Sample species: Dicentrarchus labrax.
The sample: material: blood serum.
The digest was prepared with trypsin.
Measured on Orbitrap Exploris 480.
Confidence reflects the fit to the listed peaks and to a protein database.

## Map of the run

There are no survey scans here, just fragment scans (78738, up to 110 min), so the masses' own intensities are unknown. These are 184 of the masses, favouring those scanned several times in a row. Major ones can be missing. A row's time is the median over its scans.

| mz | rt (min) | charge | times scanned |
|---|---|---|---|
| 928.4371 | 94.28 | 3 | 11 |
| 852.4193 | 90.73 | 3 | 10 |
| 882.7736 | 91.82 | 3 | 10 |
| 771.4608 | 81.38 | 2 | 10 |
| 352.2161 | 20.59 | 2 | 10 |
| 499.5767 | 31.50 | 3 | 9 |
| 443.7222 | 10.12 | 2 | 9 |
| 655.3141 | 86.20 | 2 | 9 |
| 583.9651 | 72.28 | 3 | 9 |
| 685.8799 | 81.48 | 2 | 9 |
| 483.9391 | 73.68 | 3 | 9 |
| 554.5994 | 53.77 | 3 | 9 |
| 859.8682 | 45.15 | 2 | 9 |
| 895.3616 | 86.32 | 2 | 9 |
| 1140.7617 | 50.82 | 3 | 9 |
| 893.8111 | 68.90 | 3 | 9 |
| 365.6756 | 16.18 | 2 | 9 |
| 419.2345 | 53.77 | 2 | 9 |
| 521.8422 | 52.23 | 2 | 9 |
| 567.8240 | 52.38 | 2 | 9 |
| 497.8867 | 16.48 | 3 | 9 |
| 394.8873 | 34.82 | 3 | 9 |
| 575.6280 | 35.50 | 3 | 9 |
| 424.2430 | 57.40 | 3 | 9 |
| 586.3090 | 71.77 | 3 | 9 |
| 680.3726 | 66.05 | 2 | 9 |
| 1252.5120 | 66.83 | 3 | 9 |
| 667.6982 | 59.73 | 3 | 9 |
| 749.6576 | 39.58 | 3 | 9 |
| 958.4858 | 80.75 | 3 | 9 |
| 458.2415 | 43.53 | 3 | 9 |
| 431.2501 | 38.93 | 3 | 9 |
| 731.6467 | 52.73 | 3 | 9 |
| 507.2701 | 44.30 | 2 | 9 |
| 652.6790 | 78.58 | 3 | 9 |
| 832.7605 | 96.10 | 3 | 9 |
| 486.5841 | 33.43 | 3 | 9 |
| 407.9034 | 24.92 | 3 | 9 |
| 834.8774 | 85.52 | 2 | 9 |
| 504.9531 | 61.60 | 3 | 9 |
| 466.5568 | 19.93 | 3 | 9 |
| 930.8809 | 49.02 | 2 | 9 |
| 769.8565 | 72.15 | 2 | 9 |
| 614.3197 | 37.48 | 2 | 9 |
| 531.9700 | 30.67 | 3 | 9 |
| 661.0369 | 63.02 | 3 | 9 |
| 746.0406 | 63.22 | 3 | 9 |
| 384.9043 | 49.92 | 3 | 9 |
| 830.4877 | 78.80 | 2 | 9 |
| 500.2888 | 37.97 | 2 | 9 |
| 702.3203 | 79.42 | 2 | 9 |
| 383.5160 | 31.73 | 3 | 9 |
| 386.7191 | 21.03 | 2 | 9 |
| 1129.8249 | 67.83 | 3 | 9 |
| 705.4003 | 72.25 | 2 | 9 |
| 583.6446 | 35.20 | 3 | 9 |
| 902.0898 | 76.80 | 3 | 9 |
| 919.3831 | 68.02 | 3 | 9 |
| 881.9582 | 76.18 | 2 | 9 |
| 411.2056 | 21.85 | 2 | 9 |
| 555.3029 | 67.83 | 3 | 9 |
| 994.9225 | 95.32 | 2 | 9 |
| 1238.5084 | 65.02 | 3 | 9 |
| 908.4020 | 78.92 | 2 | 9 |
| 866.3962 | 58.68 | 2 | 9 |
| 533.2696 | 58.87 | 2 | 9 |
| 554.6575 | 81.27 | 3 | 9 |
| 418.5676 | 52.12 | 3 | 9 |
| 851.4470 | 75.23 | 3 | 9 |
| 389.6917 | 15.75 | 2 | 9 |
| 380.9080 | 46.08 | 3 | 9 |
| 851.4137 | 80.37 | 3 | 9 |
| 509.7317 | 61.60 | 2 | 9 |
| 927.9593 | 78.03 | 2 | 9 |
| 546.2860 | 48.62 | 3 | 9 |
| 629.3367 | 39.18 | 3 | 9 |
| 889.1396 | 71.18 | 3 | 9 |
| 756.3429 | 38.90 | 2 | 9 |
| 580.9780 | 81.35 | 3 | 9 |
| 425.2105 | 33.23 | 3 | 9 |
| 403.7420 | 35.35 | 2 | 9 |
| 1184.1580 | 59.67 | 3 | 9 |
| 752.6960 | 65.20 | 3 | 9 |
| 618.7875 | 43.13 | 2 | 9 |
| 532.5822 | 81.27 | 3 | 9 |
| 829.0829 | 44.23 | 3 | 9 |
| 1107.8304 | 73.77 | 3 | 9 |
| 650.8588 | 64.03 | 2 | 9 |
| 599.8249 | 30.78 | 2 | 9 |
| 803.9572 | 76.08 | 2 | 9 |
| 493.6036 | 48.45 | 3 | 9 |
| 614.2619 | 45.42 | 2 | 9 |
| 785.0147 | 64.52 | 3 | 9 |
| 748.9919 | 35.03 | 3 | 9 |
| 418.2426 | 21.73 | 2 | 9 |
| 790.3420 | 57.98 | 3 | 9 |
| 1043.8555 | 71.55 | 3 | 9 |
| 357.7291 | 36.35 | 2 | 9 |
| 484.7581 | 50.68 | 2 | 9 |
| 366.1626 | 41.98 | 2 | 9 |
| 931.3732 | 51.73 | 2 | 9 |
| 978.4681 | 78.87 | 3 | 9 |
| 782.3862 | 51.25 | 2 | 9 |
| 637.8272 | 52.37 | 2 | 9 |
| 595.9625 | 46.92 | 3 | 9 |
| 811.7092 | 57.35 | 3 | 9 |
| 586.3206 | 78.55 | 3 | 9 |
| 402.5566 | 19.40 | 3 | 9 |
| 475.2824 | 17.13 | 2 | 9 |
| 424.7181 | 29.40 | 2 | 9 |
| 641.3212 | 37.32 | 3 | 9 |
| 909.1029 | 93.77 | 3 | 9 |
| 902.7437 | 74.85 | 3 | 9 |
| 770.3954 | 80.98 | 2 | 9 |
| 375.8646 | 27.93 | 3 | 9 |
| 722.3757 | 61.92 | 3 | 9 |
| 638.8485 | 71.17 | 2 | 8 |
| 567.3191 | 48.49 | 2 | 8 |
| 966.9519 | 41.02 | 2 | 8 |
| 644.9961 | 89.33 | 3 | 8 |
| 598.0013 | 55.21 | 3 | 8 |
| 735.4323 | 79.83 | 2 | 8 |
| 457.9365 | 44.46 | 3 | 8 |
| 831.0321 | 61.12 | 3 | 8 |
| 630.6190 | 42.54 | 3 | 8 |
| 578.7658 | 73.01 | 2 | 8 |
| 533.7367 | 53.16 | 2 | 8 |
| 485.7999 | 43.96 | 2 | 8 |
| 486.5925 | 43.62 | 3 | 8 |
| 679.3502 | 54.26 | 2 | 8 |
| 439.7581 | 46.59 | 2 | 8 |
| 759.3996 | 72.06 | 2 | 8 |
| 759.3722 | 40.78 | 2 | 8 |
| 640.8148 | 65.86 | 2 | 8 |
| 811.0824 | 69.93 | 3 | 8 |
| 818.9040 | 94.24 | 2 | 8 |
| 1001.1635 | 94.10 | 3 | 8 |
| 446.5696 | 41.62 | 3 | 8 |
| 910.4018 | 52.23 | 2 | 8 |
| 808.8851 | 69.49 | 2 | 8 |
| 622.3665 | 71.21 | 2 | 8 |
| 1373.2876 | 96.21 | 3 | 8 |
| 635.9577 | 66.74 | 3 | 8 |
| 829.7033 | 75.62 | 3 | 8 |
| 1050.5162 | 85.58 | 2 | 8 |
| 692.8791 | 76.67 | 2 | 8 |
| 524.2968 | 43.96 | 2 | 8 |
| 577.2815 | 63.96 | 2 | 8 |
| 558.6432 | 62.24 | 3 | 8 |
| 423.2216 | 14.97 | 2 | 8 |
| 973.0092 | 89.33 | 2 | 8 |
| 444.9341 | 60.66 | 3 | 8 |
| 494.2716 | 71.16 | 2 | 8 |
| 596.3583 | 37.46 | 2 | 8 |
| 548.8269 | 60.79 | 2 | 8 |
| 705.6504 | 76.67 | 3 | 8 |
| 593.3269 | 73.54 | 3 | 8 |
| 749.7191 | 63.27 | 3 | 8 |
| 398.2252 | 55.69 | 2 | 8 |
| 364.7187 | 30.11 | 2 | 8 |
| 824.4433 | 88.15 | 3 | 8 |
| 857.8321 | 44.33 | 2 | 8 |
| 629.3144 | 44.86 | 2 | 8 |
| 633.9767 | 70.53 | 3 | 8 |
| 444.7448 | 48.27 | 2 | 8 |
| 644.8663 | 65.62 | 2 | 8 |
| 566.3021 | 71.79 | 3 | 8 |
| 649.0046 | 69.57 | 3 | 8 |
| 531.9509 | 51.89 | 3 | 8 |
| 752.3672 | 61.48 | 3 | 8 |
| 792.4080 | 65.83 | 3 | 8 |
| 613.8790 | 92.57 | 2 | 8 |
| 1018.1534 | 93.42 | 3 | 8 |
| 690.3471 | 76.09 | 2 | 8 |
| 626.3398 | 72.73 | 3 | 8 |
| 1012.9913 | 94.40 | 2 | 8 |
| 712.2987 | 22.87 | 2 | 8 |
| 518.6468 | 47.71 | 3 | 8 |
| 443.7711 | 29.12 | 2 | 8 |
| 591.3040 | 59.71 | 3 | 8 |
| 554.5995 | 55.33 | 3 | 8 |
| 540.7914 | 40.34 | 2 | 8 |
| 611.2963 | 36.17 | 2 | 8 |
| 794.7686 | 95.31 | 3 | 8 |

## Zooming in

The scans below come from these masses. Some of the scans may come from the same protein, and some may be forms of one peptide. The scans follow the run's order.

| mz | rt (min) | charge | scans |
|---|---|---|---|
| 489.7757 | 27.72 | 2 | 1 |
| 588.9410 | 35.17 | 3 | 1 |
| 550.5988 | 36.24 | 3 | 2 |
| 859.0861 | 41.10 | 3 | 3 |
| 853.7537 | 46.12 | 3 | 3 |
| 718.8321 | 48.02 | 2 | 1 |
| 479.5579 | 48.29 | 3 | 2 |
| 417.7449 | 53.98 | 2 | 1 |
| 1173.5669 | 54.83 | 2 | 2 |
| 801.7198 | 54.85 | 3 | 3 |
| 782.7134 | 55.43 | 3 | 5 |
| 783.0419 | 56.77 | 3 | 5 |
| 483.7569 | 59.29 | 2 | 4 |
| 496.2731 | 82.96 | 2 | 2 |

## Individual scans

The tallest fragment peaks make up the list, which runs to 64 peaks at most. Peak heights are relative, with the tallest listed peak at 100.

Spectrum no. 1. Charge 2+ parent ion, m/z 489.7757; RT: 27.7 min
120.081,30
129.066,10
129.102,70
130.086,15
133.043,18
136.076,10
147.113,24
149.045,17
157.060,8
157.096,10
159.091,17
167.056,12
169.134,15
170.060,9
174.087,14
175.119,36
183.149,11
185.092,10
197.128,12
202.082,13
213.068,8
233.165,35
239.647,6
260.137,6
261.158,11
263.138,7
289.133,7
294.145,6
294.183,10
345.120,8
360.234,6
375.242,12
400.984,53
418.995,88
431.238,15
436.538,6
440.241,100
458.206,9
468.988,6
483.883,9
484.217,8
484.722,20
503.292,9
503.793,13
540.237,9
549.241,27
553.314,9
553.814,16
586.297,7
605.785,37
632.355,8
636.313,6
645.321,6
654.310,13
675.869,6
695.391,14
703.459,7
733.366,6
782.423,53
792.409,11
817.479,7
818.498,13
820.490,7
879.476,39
Interpretation: VPSC[+57.0215]LKFK, 0.99
Protein: Alpha-2-macroglobulin (LOC127362165, A0A8P4G730)
Peaks accounted for: immonium F 120.081; y1-H2O 129.102; y1-NH3 130.086; immonium C(cam) 133.043; y1 147.113; a2 169.134; b2 197.128; y2 294.183; int(PSC[+57.0215]) 345.120; y7-H2O++ 431.238; y7++ 440.241; int(PSC[+57.0215]L) 458.206; y5 695.391; int(PSC[+57.0215]LKF) 733.366; y6 782.423; y7 879.476

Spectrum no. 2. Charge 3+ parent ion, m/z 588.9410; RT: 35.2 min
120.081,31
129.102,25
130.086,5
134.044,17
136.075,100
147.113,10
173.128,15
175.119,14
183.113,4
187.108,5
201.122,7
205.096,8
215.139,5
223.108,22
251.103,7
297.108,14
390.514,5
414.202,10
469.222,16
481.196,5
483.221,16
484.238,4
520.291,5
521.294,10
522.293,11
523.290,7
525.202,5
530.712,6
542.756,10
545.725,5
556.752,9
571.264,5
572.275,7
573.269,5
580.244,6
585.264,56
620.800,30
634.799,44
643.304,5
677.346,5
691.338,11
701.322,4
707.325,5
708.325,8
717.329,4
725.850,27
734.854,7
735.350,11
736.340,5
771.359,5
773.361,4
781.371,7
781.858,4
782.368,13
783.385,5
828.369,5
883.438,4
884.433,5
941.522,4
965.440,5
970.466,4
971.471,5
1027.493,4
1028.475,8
Interpretation: GREYHQGHFGVISYD, 0.99
Protein: Alpha-2-macroglobulin (LOC127362165, A0A8P4G730)
Peaks accounted for: immonium F 120.081; y1 134.044; immonium Y 136.075; int(IS-CO) 173.128; int(IS-H2O) 183.113; int(IS) 201.122; int(FG) 205.096; int(SY-CO) 223.108; int(SY) 251.103; y2 297.108; y8++ 469.222; b8++ 483.221; b9++ 556.752; b10++ 585.264; b11++ 634.799; b5 643.304; b12++ 691.338; b13-H2O++ 725.850; b13++ 734.854; b13++ M+1 735.350; b6 771.359; y7-H2O 782.368; b7 828.369; b8 965.440

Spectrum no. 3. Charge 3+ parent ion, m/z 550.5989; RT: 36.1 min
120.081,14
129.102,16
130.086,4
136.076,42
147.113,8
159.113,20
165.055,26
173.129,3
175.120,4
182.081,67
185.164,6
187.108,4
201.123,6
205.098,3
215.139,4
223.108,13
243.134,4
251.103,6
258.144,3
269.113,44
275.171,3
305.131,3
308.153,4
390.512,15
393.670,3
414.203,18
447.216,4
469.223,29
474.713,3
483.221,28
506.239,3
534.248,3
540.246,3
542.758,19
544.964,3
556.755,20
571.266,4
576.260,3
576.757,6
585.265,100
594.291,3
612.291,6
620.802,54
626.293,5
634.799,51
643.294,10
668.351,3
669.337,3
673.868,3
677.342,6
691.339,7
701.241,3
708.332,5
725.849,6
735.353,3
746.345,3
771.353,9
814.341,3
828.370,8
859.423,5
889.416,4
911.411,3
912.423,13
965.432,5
Compared with scan 2, this peptide measures about 115.03 Da lighter. The peaks in common include that scan's b6, b7, b8, b8++, b9++, b10++, b11++ and b12++. Moved by the same mass: that scan's y2 to 182.081 (y1 here).
Interpretation: GREYHQGHFGVISY, 0.99
Protein: Alpha-2-macroglobulin (LOC127362165, A0A8P4G730)
Peaks accounted for: immonium F 120.081; immonium Y 136.076; int(IS-CO) 173.129; y1 182.081; int(IS) 201.123; int(FG) 205.098; y2-H2O 251.103; y2 269.113; b8++ 483.221; b4 506.239; b9++ 556.755; b10-H2O++ 576.260; b10-NH3++ 576.757; b10++ 585.265; b11++ 634.799; b5 643.294; b12++ 691.339; b13-H2O++ 725.849; b6 771.353; b7 828.370; b8 965.432

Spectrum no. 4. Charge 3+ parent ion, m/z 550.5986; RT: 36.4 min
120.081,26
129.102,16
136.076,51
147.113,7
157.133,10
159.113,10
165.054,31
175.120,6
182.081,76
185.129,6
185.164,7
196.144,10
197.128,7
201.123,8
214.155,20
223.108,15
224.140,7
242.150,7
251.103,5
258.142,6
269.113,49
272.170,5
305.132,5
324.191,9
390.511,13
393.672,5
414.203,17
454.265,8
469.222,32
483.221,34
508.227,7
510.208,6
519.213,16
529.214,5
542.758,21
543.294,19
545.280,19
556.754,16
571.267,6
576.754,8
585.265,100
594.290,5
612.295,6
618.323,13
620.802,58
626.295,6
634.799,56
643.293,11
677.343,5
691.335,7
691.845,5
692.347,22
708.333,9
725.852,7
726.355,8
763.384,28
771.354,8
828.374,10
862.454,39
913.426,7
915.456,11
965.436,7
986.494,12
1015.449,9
The same precursor as scan 3 and at about the same time. Shared peaks include that scan's b8, b8++, b9++, b10++, b11++, b12++, y1 and y2.
Interpretation: GREYHQGHFGVISY, 0.99
Protein: Alpha-2-macroglobulin (LOC127362165, A0A8P4G730)
Peaks accounted for: immonium F 120.081; immonium Y 136.076; y1 182.081; int(IS) 201.123; y2-H2O 251.103; y2 269.113; b8++ 483.221; b9++ 556.754; b10-NH3++ 576.754; b10++ 585.265; b11++ 634.799; b5 643.293; b12++ 691.335; b13-H2O++ 725.852; b13-H2O++ M+1 726.355; b6 771.354; b7 828.374; b8 965.436

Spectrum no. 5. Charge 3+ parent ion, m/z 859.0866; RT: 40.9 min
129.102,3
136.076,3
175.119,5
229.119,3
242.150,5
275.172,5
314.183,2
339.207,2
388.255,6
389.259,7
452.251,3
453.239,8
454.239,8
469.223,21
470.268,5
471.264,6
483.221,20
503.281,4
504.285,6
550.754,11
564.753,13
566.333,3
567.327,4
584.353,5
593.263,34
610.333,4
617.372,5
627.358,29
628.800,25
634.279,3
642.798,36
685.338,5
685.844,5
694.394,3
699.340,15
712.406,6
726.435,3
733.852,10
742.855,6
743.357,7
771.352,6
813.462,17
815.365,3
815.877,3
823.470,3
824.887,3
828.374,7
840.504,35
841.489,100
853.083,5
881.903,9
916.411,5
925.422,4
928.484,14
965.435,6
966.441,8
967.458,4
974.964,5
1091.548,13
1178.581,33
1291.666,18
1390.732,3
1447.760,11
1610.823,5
Interpretation: none found

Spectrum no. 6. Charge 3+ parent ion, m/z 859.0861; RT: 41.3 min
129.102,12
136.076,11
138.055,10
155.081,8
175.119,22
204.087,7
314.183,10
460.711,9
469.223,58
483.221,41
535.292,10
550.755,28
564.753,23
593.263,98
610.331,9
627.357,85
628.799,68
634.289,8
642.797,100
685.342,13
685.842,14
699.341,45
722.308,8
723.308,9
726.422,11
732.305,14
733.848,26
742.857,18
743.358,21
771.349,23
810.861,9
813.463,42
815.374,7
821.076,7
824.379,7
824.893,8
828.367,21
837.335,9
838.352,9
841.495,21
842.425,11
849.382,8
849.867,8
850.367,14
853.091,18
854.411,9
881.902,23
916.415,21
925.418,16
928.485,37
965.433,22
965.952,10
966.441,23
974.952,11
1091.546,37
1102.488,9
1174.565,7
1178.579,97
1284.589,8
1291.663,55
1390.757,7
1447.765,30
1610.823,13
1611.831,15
Interpretation: no peptide assigned

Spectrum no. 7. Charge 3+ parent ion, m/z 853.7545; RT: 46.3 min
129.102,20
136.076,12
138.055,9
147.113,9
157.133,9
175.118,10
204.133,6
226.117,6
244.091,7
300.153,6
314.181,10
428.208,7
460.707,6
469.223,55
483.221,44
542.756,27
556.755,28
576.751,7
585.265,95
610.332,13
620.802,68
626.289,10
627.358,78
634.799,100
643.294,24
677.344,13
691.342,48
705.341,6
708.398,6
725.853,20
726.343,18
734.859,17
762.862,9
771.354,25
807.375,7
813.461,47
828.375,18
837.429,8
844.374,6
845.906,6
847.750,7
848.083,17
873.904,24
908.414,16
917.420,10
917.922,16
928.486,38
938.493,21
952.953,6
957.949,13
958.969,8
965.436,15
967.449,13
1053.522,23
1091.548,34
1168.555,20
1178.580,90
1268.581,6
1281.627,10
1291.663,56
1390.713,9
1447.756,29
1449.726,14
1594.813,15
Compared with scan 2, the neutral mass is about 794.44 Da heavier. The peaks in common include that scan's b7, b8, b8++, b9++, b10++, b11++, b12++ and b13++. Shifted by that mass: scan 2's y1 to 928.486 (y8 here), y2 to 1091.548 (y9 here).
Interpretation: GREYHQGHFGVISYDSVPQINR, 0.99
Protein: Alpha-2-macroglobulin (LOC127362165, A0A8P4G730)
Peaks accounted for: immonium Y 136.076; y1 175.118; int(PQ) 226.117; y5++ 314.181; b8++ 483.221; b9++ 556.755; b10-NH3++ 576.751; b10++ 585.265; y5-NH3 610.332; b11-NH3++ 626.289; y5 627.358; b11++ 634.799; b5 643.294; b12++ 691.342; b13-H2O++ 725.853; b13-NH3++ 726.343; b13++ 734.859; b6 771.354; y7 813.461; b7 828.375; precursor-H2O+++ 847.750; precursor-NH3+++ 848.083; b15++ 873.904; b16-H2O++ 908.414; b16++ 917.420; b16++ M+1 917.922; y8 928.486; b17-H2O++ 957.949; b8 965.436; y9 1091.548; y10 1178.580; b11 1268.581; y11 1291.663; y13 1447.756; y14 1594.813

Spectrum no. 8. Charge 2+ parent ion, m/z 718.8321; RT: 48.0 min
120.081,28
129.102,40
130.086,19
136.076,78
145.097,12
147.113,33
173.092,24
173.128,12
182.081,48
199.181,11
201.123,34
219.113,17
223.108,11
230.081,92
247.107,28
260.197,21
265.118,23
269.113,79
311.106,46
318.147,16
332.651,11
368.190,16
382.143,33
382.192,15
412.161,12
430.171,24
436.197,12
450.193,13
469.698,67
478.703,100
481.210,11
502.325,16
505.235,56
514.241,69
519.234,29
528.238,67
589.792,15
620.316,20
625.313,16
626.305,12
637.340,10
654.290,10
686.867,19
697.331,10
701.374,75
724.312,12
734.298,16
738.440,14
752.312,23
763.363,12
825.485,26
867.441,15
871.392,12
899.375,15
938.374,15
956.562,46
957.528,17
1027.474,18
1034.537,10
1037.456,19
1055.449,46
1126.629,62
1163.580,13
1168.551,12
Relative to scan 4, the neutral mass is about 213.12 Da lighter. Shared peaks include that scan's y1 and y2. Shifted by that mass, divided by the ion's charge: that scan's b5 to 430.171 (b3 here), b8 to 752.312 (b6 here), b9++ to 450.193 (b7++ here), b10++ to 478.703 (b8++ here), b11++ to 528.238 (b9++ here).
Interpretation: EYHQGHFGVISY, 0.99
Protein: Alpha-2-macroglobulin (LOC127362165, A0A8P4G730)
Peaks accounted for: immonium F 120.081; immonium Y 136.076; int(IS-CO) 173.128; y1 182.081; int(IS) 201.123; a2 265.118; y2 269.113; y3 382.192; b3-H2O 412.161; b3 430.171; b7++ 450.193; b8-H2O++ 469.698; b8++ 478.703; b9-H2O++ 519.234; b9++ 528.238; a6 724.312; b6-H2O 734.298; b6 752.312; b7 899.375; b9-H2O 1037.456; b10 1168.551

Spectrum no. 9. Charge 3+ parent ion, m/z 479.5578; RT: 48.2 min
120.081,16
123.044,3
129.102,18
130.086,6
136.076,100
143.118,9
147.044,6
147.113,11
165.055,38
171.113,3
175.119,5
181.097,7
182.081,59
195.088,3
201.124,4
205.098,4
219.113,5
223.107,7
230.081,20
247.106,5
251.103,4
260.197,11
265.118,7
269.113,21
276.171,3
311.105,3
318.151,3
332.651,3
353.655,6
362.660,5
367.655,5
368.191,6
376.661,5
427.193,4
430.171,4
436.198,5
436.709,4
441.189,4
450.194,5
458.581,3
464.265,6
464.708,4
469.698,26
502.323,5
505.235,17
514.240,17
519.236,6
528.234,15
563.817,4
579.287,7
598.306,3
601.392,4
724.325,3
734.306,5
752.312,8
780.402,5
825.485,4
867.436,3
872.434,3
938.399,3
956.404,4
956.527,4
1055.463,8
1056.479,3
The same neutral mass as scan 8, at another charge and at about the same time. The peaks in common include that scan's b3, b6, b7++, b9++, y1 and y2.
Interpretation: EYHQGHFGVISY, 0.99
Protein: Alpha-2-macroglobulin (LOC127362165, A0A8P4G730)
Peaks accounted for: immonium F 120.081; immonium Y 136.076; y1 182.081; int(GH) 195.088; int(IS) 201.124; int(FG) 205.098; y2-H2O 251.103; a2 265.118; y2 269.113; b6-H2O++ 367.655; b6++ 376.661; b3 430.171; b7-H2O++ 441.189; b7++ 450.194; b8-H2O++ 469.698; b9-H2O++ 519.236; b9++ 528.234; b6-H2O 734.306; b6 752.312; b8-H2O 938.399; b8 956.404; b9 1055.463

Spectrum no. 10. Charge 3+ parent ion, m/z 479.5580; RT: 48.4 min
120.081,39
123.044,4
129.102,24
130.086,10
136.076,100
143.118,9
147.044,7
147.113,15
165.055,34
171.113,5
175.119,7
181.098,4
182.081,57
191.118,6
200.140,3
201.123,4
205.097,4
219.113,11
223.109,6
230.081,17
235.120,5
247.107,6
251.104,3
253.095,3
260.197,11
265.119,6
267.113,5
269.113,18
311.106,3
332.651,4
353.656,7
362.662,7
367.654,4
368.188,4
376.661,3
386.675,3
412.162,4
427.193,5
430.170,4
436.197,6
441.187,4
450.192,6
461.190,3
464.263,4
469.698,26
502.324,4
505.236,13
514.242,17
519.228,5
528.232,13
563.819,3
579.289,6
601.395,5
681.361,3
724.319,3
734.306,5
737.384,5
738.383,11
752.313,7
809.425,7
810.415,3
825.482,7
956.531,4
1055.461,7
The same precursor as scan 9 and at about the same time. Shared peaks include scan 9's b3, b6, b6++, b7++, b9, b9++, y1 and y2.
Interpretation: EYHQGHFGVISY, 0.99
Protein: Alpha-2-macroglobulin (LOC127362165, A0A8P4G730)
Peaks accounted for: immonium F 120.081; immonium Y 136.076; y1 182.081; int(IS) 201.123; int(FG) 205.097; y2-H2O 251.104; a2 265.119; y2 269.113; b6-H2O++ 367.654; b6++ 376.661; b3-H2O 412.162; b3 430.170; b7-H2O++ 441.187; b7++ 450.192; b8-H2O++ 469.698; b9-H2O++ 519.228; b9++ 528.232; a6 724.319; b6-H2O 734.306; b6 752.313; b9 1055.461

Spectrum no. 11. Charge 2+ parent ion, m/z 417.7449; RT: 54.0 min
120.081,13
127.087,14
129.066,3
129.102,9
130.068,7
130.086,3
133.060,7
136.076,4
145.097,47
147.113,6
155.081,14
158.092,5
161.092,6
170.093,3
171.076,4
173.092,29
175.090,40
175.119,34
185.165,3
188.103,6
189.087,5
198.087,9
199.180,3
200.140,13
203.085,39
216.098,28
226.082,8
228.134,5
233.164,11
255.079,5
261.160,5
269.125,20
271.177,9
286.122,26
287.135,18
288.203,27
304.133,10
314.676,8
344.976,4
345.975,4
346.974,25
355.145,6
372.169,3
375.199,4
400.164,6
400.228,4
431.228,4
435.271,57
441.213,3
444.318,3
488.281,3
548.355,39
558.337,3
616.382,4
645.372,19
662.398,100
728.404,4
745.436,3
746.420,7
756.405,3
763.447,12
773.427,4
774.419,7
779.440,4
Interpretation: ATNLFIR, 0.99
Protein: Alpha-2-macroglobulin (LOC127362165, A0A8P4G730)
Peaks accounted for: immonium F 120.081; a2 145.097; b2-H2O 155.081; y1-NH3 158.092; b2 173.092; y1 175.119; int(TN-CO) 188.103; int(TN-H2O) 198.087; int(NL-CO) 200.140; int(TN) 216.098; int(NL) 228.134; int(LF-CO) 233.164; int(LF) 261.160; b3-H2O 269.125; y2-NH3 271.177; b3 287.135; y2 288.203; y3 435.271; y4 548.355; y5-NH3 645.372; y5 662.398; y6-H2O 745.436; y6-NH3 746.420; y6 763.447

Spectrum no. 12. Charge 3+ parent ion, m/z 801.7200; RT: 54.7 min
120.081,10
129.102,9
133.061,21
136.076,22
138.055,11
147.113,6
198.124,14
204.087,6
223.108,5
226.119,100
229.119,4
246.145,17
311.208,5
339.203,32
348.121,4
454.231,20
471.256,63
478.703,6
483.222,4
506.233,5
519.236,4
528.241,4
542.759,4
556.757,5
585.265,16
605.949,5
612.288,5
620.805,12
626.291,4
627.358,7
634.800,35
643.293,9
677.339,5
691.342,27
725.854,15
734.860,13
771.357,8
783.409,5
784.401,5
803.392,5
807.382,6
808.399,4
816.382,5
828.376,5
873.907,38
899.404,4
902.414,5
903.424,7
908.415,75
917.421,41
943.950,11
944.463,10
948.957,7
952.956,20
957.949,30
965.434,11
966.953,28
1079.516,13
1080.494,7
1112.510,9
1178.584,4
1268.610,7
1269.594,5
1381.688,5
Relative to scan 7, the neutral mass is about 156.10 Da lighter. Recurring here: scan 7's b8++, b9++, b10++, b11++, b12++, b13++, b15++ and b16++. Moved by the same mass: that scan's y5 to 471.256 (y4 here).
Interpretation: GREYHQGHFGVISYDSVPQIN, 0.99
Protein: Alpha-2-macroglobulin (LOC127362165, A0A8P4G730)
Peaks accounted for: immonium F 120.081; y1 133.061; immonium Y 136.076; int(PQ-CO) 198.124; int(PQ) 226.119; y2-NH3 229.119; y2 246.145; int(PQI) 339.203; y4-NH3 454.231; y4 471.256; b8++ 483.222; b4 506.233; b9++ 556.757; b10++ 585.265; b11-NH3++ 626.291; b11++ 634.800; b5 643.293; b12++ 691.342; b13-H2O++ 725.854; b13++ 734.860; b6 771.357; b14-H2O++ 807.382; y15-NH3++ 808.399; b14++ 816.382; b7 828.376; b15++ 873.907; b16-H2O++ 908.415; b16++ 917.421; b17-H2O++ 957.949; b8 965.434; b17++ 966.953; b19++ 1079.516; b9 1112.510; b11 1268.610; b12 1381.688

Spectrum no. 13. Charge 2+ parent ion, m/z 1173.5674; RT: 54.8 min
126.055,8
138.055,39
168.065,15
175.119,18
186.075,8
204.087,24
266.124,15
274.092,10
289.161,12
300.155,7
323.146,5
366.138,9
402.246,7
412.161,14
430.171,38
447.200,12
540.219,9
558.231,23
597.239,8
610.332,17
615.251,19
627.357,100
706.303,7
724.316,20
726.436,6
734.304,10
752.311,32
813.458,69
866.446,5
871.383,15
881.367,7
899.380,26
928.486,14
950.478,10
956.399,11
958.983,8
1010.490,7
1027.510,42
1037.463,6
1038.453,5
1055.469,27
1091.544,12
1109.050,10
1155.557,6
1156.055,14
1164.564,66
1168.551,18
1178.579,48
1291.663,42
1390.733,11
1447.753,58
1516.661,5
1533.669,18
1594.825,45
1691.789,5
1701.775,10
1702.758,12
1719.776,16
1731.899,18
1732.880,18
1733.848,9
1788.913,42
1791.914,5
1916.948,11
Relative to scan 7, this peptide measures about 213.12 Da lighter. The peaks in common include that scan's y5, y7, y8, y9, y10, y11, y13 and y14. Shifted by that mass: scan 7's b5 to 430.171 (b3 here), b6 to 558.231 (b4 here), b7 to 615.251 (b5 here), b8 to 752.311 (b6 here), b11 to 1055.469 (b9 here).
Interpretation: EYHQGHFGVISYDSVPQINR, 0.99
Protein: Alpha-2-macroglobulin (LOC127362165, A0A8P4G730)
Peaks accounted for: y1 175.119; int(HQ) 266.124; y2 289.161; int(HQG) 323.146; y3 402.246; b3-H2O 412.161; b3 430.171; b4-H2O 540.219; b4 558.231; b5-H2O 597.239; y5-NH3 610.332; b5 615.251; y5 627.357; a6 724.316; b6-H2O 734.304; b6 752.311; y7 813.458; y15++ 866.446; a7 871.383; b7-H2O 881.367; b7 899.380; y8 928.486; y17-NH3++ 950.478; b8 956.399; y17++ 958.983; y18++ 1027.510; b9-H2O 1037.463; b9 1055.469; y9 1091.544; y19++ 1109.050; precursor-H2O++ 1164.564; b10 1168.551; y10 1178.579; y11 1291.663; y12 1390.733; y13 1447.753; b13-NH3 1516.661; b13 1533.669; y14 1594.825; a15 1691.789; b15-H2O 1701.775; b15-NH3 1702.758; b15 1719.776; y16 1788.913; y17 1916.948

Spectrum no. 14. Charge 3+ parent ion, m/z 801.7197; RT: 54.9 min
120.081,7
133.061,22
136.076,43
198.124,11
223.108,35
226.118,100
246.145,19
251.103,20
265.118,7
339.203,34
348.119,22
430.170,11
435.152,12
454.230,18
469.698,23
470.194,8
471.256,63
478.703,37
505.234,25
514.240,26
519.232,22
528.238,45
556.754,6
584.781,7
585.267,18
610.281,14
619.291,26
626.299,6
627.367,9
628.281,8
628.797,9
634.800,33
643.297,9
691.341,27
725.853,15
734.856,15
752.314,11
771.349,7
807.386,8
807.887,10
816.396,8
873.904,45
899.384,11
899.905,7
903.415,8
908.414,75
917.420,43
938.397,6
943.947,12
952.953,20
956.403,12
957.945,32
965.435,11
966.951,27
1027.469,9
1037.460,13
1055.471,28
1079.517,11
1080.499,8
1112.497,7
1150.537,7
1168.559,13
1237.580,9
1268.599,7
Same precursor as scan 12 and at about the same time. The peaks in common include scan 12's b14++, b15++, b16++, b17++, b19++, y1, y2 and y4.
Interpretation: GREYHQGHFGVISYDSVPQIN, 0.99
Protein: Alpha-2-macroglobulin (LOC127362165, A0A8P4G730)
Peaks accounted for: immonium F 120.081; y1 133.061; immonium Y 136.076; int(PQ-CO) 198.124; int(SY-CO) 223.108; int(PQ) 226.118; y2 246.145; int(SY) 251.103; int(PQI) 339.203; int(EYH) 430.170; y4-NH3 454.230; y4 471.256; b9++ 556.754; b10++ 585.267; b11++ 634.800; b5 643.297; b12++ 691.341; b13-H2O++ 725.853; b13++ 734.856; b6 771.349; b14-H2O++ 807.386; b14-NH3++ 807.887; b14++ 816.396; b15++ 873.904; b16-H2O++ 908.414; b16++ 917.420; b17-H2O++ 957.945; b8 965.435; b17++ 966.951; b19++ 1079.517; b9 1112.497; b11 1268.599

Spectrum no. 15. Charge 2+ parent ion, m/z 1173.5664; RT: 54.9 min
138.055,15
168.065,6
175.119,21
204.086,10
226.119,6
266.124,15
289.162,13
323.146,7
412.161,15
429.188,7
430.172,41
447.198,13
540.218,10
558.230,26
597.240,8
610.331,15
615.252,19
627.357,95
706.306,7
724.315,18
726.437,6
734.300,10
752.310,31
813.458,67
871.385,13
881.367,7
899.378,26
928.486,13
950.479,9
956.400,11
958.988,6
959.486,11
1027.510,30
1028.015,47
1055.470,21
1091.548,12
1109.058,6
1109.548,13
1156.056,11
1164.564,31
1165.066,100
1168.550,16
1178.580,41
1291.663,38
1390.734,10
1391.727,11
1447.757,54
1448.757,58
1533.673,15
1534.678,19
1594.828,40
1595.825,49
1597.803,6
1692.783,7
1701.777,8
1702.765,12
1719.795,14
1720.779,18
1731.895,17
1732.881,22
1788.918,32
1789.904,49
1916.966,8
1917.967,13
The same precursor as scan 13 and at about the same time. Recurring here: that scan's y11, y12, y13, y14, y16, y17, y17++ and y18++.
Interpretation: EYHQGHFGVISYDSVPQINR, 0.99
Protein: Alpha-2-macroglobulin (LOC127362165, A0A8P4G730)
Peaks accounted for: y1 175.119; int(PQ) 226.119; int(HQ) 266.124; y2 289.162; int(HQG) 323.146; b3-H2O 412.161; int(YHQ) 429.188; b3 430.172; b4-H2O 540.218; b4 558.230; b5-H2O 597.240; y5-NH3 610.331; b5 615.252; y5 627.357; a6 724.315; b6-H2O 734.300; b6 752.310; y7 813.458; a7 871.385; b7-H2O 881.367; b7 899.378; y8 928.486; y17-NH3++ 950.479; b8 956.400; y17++ 958.988; y17++ M+1 959.486; y18++ 1027.510; y18++ M+1 1028.015; b9 1055.470; y9 1091.548; precursor-H2O++ 1164.564; b10 1168.550; y10 1178.580; y11 1291.663; y12 1390.734; y12 M+1 1391.727; y13 1447.757; y13 M+1 1448.757; b13 1533.673; b13 M+1 1534.678; y14 1594.828; y14 M+1 1595.825; b15-H2O 1701.777; y15 1731.895; y16 1788.918; y17 1916.966; y17 M+1 1917.967

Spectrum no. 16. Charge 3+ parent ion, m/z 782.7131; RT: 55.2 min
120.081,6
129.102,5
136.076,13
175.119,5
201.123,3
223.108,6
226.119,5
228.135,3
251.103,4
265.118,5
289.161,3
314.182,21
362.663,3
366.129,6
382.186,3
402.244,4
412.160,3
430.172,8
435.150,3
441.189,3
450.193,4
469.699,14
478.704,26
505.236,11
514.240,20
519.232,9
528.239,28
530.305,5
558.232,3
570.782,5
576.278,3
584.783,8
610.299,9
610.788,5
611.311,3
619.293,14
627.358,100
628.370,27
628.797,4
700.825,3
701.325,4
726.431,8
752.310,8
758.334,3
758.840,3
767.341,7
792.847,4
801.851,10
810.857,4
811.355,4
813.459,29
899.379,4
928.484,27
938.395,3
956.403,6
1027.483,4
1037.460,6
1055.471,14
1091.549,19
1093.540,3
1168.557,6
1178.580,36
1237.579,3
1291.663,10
The same neutral mass as scan 15, at another charge and at about the same time. The peaks in common include that scan's y1, y2, y5, y7, y8, y9, y10 and y11.
Interpretation: EYHQGHFGVISYDSVPQINR, 0.99
Protein: Alpha-2-macroglobulin (LOC127362165, A0A8P4G730)
Peaks accounted for: immonium F 120.081; immonium Y 136.076; y1 175.119; int(IS) 201.123; int(SY-CO) 223.108; int(PQ) 226.119; int(IN) 228.135; int(SY) 251.103; a2 265.118; y2 289.161; y5++ 314.182; int(SYD) 366.129; y3 402.244; b3-H2O 412.160; b3 430.172; b7-H2O++ 441.189; b7++ 450.193; b8-H2O++ 469.699; b8++ 478.704; b9-H2O++ 519.232; b9++ 528.239; y4 530.305; b4 558.232; b10++ 584.783; b11-H2O++ 619.293; y5 627.358; b12-H2O++ 700.825; b12-H2O++ M+1 701.325; y6 726.431; b6 752.310; b13-H2O++ 758.334; b13-H2O++ M+1 758.840; b13++ 767.341; b14-H2O++ 801.851; b14++ 810.857; b14++ M+1 811.355; y7 813.459; b7 899.379; y8 928.484; b8-H2O 938.395; b8 956.403; b9-H2O 1037.460; b9 1055.471; y9 1091.549; b10 1168.557; y10 1178.580; b11-H2O 1237.579; y11 1291.663

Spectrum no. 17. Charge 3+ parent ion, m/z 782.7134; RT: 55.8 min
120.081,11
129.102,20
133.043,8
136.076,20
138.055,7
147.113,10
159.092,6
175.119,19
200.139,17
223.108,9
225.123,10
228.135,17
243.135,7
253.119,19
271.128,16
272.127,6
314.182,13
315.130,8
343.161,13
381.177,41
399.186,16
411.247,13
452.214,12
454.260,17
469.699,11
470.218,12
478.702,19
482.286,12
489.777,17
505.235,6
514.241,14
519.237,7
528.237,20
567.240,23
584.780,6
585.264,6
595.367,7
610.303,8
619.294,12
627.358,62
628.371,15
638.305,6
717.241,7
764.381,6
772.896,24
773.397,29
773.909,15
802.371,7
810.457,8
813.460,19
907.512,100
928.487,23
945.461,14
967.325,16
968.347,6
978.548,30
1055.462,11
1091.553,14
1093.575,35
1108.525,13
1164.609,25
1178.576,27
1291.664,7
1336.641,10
The same neutral mass as scan 15, in a different charge state. Shared peaks include scan 15's b9, y1, y5, y7, y8, y9, y10 and y11.
Interpretation: EYHQGHFGVISYDSVPQINR, 0.90
Protein: Alpha-2-macroglobulin (LOC127362165, A0A8P4G730)
Peaks accounted for: immonium F 120.081; immonium Y 136.076; y1 175.119; y5++ 314.182; int(DSVP) 399.186; b8-H2O++ 469.699; int(QGHF) 470.218; b8++ 478.702; b9-H2O++ 519.237; b9++ 528.237; b10++ 584.780; b11-H2O++ 619.294; y5 627.358; y7 813.460; y8 928.487; b9 1055.462; y9 1091.553; y10 1178.576; y11 1291.664

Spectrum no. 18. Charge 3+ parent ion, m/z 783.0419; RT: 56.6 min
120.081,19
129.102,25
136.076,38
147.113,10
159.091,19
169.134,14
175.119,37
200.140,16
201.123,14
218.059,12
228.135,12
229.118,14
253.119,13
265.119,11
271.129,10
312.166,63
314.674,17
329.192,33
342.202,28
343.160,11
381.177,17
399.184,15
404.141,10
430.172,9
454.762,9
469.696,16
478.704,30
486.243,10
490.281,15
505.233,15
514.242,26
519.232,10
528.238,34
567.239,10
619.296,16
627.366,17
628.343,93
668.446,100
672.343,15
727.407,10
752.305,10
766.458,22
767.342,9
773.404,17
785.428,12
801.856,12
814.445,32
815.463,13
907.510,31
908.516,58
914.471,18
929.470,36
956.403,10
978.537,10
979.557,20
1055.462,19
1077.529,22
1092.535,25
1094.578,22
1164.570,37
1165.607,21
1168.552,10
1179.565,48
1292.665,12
Against scan 13, this peptide measures about 0.98 Da heavier. Recurring here: scan 13's b3, b6, b8, b9, b10 and y1. Shifted by that mass: scan 13's y5 to 628.343, y7 to 814.445, y8 to 929.470, y9 to 1092.535, y10 to 1179.565.
Interpretation: EYHQGHFGVISYDSVPQIN[+0.9840]R, 0.80 or EYHQGHFGVISYDSVPQ[+0.9840]INR, 0.15
Protein: Alpha-2-macroglobulin (LOC127362165, A0A8P4G730)
Peaks accounted for (top candidate): immonium F 120.081; immonium Y 136.076; y1 175.119; a2 265.119; y5++ 314.674; int(DSVP) 399.184; b3 430.172; b8-H2O++ 469.696; b8++ 478.704; b9-H2O++ 519.232; b9++ 528.238; b11-H2O++ 619.296; y5 628.343; y6 727.407; b6 752.305; b13++ 767.342; b14-H2O++ 801.856; y7 814.445; y8 929.470; b8 956.403; b9 1055.462; y9 1092.535; b10 1168.552; y10 1179.565

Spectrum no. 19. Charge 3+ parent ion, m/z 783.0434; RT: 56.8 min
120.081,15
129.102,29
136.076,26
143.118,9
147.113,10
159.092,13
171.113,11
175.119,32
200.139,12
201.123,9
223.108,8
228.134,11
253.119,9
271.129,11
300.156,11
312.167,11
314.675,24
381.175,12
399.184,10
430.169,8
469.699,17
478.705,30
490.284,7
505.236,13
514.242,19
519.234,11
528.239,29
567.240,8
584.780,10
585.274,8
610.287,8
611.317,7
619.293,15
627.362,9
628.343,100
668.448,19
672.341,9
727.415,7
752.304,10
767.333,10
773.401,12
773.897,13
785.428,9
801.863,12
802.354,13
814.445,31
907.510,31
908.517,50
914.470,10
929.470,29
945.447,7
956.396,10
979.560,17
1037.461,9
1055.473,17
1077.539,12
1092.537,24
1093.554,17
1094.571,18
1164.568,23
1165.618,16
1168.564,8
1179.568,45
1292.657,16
Against scan 13, this peptide measures about 0.99 Da heavier. Recurring here: scan 13's b3, b6, b8, b9, b10 and y1. Shifted by that mass: that scan's y5 to 628.343, y7 to 814.445, y8 to 929.470, y9 to 1092.537, y10 to 1179.568.
Interpretation: EYHQGHFGVISYDSVPQIN[+0.9840]R, 0.75 or EYHQGHFGVISYDSVPQ[+0.9840]INR, 0.20
Protein: Alpha-2-macroglobulin (LOC127362165, A0A8P4G730)
Peaks accounted for (top candidate): immonium F 120.081; immonium Y 136.076; y1 175.119; int(IS) 201.123; y5++ 314.675; b3 430.169; b8-H2O++ 469.699; b8++ 478.705; b9-H2O++ 519.234; b9++ 528.239; b10++ 584.780; y5-NH3 611.317; b11-H2O++ 619.293; y5 628.343; y6 727.415; b6 752.304; b13++ 767.333; b14-H2O++ 801.863; b14-NH3++ 802.354; y7 814.445; y8 929.470; b8 956.396; b9-H2O 1037.461; b9 1055.473; y9 1092.537; b10 1168.564; y10 1179.568; y11 1292.657

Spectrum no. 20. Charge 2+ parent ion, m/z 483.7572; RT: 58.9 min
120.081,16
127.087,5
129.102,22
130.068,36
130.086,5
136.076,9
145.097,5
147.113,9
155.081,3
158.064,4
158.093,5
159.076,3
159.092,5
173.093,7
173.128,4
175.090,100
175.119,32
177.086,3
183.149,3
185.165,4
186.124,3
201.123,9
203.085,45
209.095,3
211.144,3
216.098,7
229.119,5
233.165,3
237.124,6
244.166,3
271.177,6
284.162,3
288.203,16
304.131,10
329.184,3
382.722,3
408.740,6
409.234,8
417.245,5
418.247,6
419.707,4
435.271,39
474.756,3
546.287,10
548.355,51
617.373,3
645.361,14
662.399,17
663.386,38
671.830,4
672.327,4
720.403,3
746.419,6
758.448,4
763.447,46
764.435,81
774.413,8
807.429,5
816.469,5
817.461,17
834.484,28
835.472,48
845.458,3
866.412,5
Compared with scan 11, this peptide measures about 132.02 Da heavier. Recurring here: scan 11's y1, y2, y3 and y4.
Interpretation: MATN[+0.9840]LFIR, 0.98
Protein: Alpha-2-macroglobulin (LOC127362165, A0A8P4G730)
Peaks accounted for: immonium F 120.081; int(AT-CO) 145.097; int(AT-H2O) 155.081; y1-NH3 158.093; int(AT) 173.093; a2 175.090; y1 175.119; int(N[+0.9840]L-CO) 201.123; b2 203.085; int(N[+0.9840]L) 229.119; y2-NH3 271.177; y2 288.203; b3 304.131; y6++ 382.722; y7-H2O++ 409.234; y3-NH3 418.247; y3 435.271; precursor-H2O++ 474.756; y4 548.355; y5 663.386; y6-H2O 746.419; y6 764.435; y7-H2O 817.461; y7 835.472

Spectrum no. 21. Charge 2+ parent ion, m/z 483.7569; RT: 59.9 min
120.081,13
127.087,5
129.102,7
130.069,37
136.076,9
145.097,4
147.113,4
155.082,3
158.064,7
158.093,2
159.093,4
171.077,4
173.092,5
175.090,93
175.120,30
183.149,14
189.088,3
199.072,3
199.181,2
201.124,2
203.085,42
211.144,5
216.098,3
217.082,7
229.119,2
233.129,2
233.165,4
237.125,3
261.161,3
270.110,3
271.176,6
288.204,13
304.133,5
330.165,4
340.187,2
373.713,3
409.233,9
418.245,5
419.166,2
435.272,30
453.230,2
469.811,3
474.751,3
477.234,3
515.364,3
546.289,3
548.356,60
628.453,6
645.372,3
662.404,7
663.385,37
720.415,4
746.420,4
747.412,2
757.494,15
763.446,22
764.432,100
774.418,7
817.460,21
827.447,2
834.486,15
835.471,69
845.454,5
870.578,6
The same precursor as scan 20. Recurring here: scan 20's b3, y1, y2, y3, y4, y5, y6 and y7.
Interpretation: MATN[+0.9840]LFIR, 0.99
Protein: Alpha-2-macroglobulin (LOC127362165, A0A8P4G730)
Peaks accounted for: immonium F 120.081; int(AT-CO) 145.097; int(AT-H2O) 155.082; y1-NH3 158.093; int(AT) 173.092; a2 175.090; y1 175.120; int(TN[+0.9840]-CO) 189.088; int(TN[+0.9840]-H2O) 199.072; int(N[+0.9840]L-CO) 201.124; b2 203.085; int(TN[+0.9840]) 217.082; int(N[+0.9840]L) 229.119; int(LF-CO) 233.165; int(LF) 261.161; y2-NH3 271.176; y2 288.204; b3 304.133; int(TN[+0.9840]L) 330.165; y6-H2O++ 373.713; y7-H2O++ 409.233; y3 435.272; precursor-H2O++ 474.751; int(TN[+0.9840]LF) 477.234; y4 548.356; y5 663.385; y6-H2O 746.420; y6-NH3 747.412; y6 764.432; y7-H2O 817.460; y7 835.471

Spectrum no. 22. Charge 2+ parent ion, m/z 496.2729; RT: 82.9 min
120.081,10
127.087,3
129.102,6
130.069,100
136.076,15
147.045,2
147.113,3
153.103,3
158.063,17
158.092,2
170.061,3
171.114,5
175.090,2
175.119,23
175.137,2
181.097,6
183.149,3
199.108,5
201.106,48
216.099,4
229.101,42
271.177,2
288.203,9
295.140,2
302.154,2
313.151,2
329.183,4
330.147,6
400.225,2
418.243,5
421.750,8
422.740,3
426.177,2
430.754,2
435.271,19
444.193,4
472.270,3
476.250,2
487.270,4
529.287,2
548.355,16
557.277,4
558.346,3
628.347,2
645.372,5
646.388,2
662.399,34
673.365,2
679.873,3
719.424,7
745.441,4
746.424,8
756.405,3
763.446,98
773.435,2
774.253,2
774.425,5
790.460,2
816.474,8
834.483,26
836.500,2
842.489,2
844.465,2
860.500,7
Against scan 20, the neutral mass is about 25.03 Da heavier. Shared peaks include scan 20's y1, y2, y3 and y4.
Interpretation: [+26.0157]-MATNLFIR, 0.85 or other, 0.15
Protein: Alpha-2-macroglobulin (LOC127362165, A0A8P4G730)
Peaks accounted for: immonium F 120.081; a1 130.069; b1 158.063; y1-NH3 158.092; y1 175.119; a2 201.106; int(TN) 216.099; b2 229.101; y2-NH3 271.177; y2 288.203; a3 302.154; int(TNL) 329.183; b3 330.147; y3-NH3 418.243; b4-H2O 426.177; y3 435.271; b4 444.193; int(TNLF) 476.250; precursor-H2O++ 487.270; y4 548.355; b5 557.277; y5-NH3 645.372; y5 662.399; y6-H2O 745.441; y6-NH3 746.424; y6 763.446; y7-H2O 816.474; y7 834.483

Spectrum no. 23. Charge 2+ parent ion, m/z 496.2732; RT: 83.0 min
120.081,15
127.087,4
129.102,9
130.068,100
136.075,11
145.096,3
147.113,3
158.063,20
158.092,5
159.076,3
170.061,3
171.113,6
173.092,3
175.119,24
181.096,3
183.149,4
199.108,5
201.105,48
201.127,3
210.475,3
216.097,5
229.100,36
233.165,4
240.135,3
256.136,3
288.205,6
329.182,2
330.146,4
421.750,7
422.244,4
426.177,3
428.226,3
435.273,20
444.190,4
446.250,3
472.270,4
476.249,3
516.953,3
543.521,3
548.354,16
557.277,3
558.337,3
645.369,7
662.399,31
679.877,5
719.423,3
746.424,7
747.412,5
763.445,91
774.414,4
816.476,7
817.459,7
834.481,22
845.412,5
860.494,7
Same precursor as scan 22 and at about the same time. The peaks in common include that scan's b5, y1, y2, y3, y4, y5, y6 and y7.
Interpretation: [+26.0157]-MATNLFIR, 0.90
Protein: Alpha-2-macroglobulin (LOC127362165, A0A8P4G730)
Peaks accounted for: immonium F 120.081; a1 130.068; int(AT-CO) 145.096; b1 158.063; y1-NH3 158.092; int(AT) 173.092; y1 175.119; a2 201.105; int(TN) 216.097; b2 229.100; y2 288.205; int(TNL) 329.182; b3 330.146; b4-H2O 426.177; y3 435.273; b4 444.190; int(TNLF) 476.249; y4 548.354; b5 557.277; y5-NH3 645.369; y5 662.399; y6-NH3 746.424; y6 763.445; y7-H2O 816.476; y7-NH3 817.459; y7 834.481

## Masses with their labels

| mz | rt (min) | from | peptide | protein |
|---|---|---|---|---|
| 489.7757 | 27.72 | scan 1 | VPSC[+57.0215]LKFK | Alpha-2-macroglobulin (A0A8P4G730) |
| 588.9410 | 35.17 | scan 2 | GREYHQGHFGVISYD | Alpha-2-macroglobulin (A0A8P4G730) |
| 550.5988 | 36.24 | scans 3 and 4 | GREYHQGHFGVISY | Alpha-2-macroglobulin (A0A8P4G730) |
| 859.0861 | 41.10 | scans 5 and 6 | unknown | - |
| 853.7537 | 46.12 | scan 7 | GREYHQGHFGVISYDSVPQINR | Alpha-2-macroglobulin (A0A8P4G730) |
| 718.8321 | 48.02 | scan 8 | EYHQGHFGVISY | Alpha-2-macroglobulin (A0A8P4G730) |
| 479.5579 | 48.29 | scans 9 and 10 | EYHQGHFGVISY | Alpha-2-macroglobulin (A0A8P4G730) |
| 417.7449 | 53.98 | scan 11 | ATNLFIR | Alpha-2-macroglobulin (A0A8P4G730) |
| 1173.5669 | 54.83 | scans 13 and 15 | EYHQGHFGVISYDSVPQINR | Alpha-2-macroglobulin (A0A8P4G730) |
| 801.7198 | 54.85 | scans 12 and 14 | GREYHQGHFGVISYDSVPQIN | Alpha-2-macroglobulin (A0A8P4G730) |
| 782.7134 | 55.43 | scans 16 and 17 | EYHQGHFGVISYDSVPQINR | Alpha-2-macroglobulin (A0A8P4G730) |
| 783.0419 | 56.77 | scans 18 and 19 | EYHQGHFGVISYDSVPQIN[+0.9840]R (site uncertain) | Alpha-2-macroglobulin (A0A8P4G730) |
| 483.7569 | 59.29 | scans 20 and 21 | MATN[+0.9840]LFIR | Alpha-2-macroglobulin (A0A8P4G730) |
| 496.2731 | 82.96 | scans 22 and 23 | [+26.0157]-MATNLFIR | Alpha-2-macroglobulin (A0A8P4G730) |

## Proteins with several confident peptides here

- Scans 1, 2, 3, 4, 7, 8, 9, 10, 11, 12, 13, 14, 15, 16, 17, 18, 19, 20, 21, 22 and 23: 9 peptides of Alpha-2-macroglobulin (LOC127362165, A0A8P4G730). These scans cover residues 683-720 of its 1460 residues.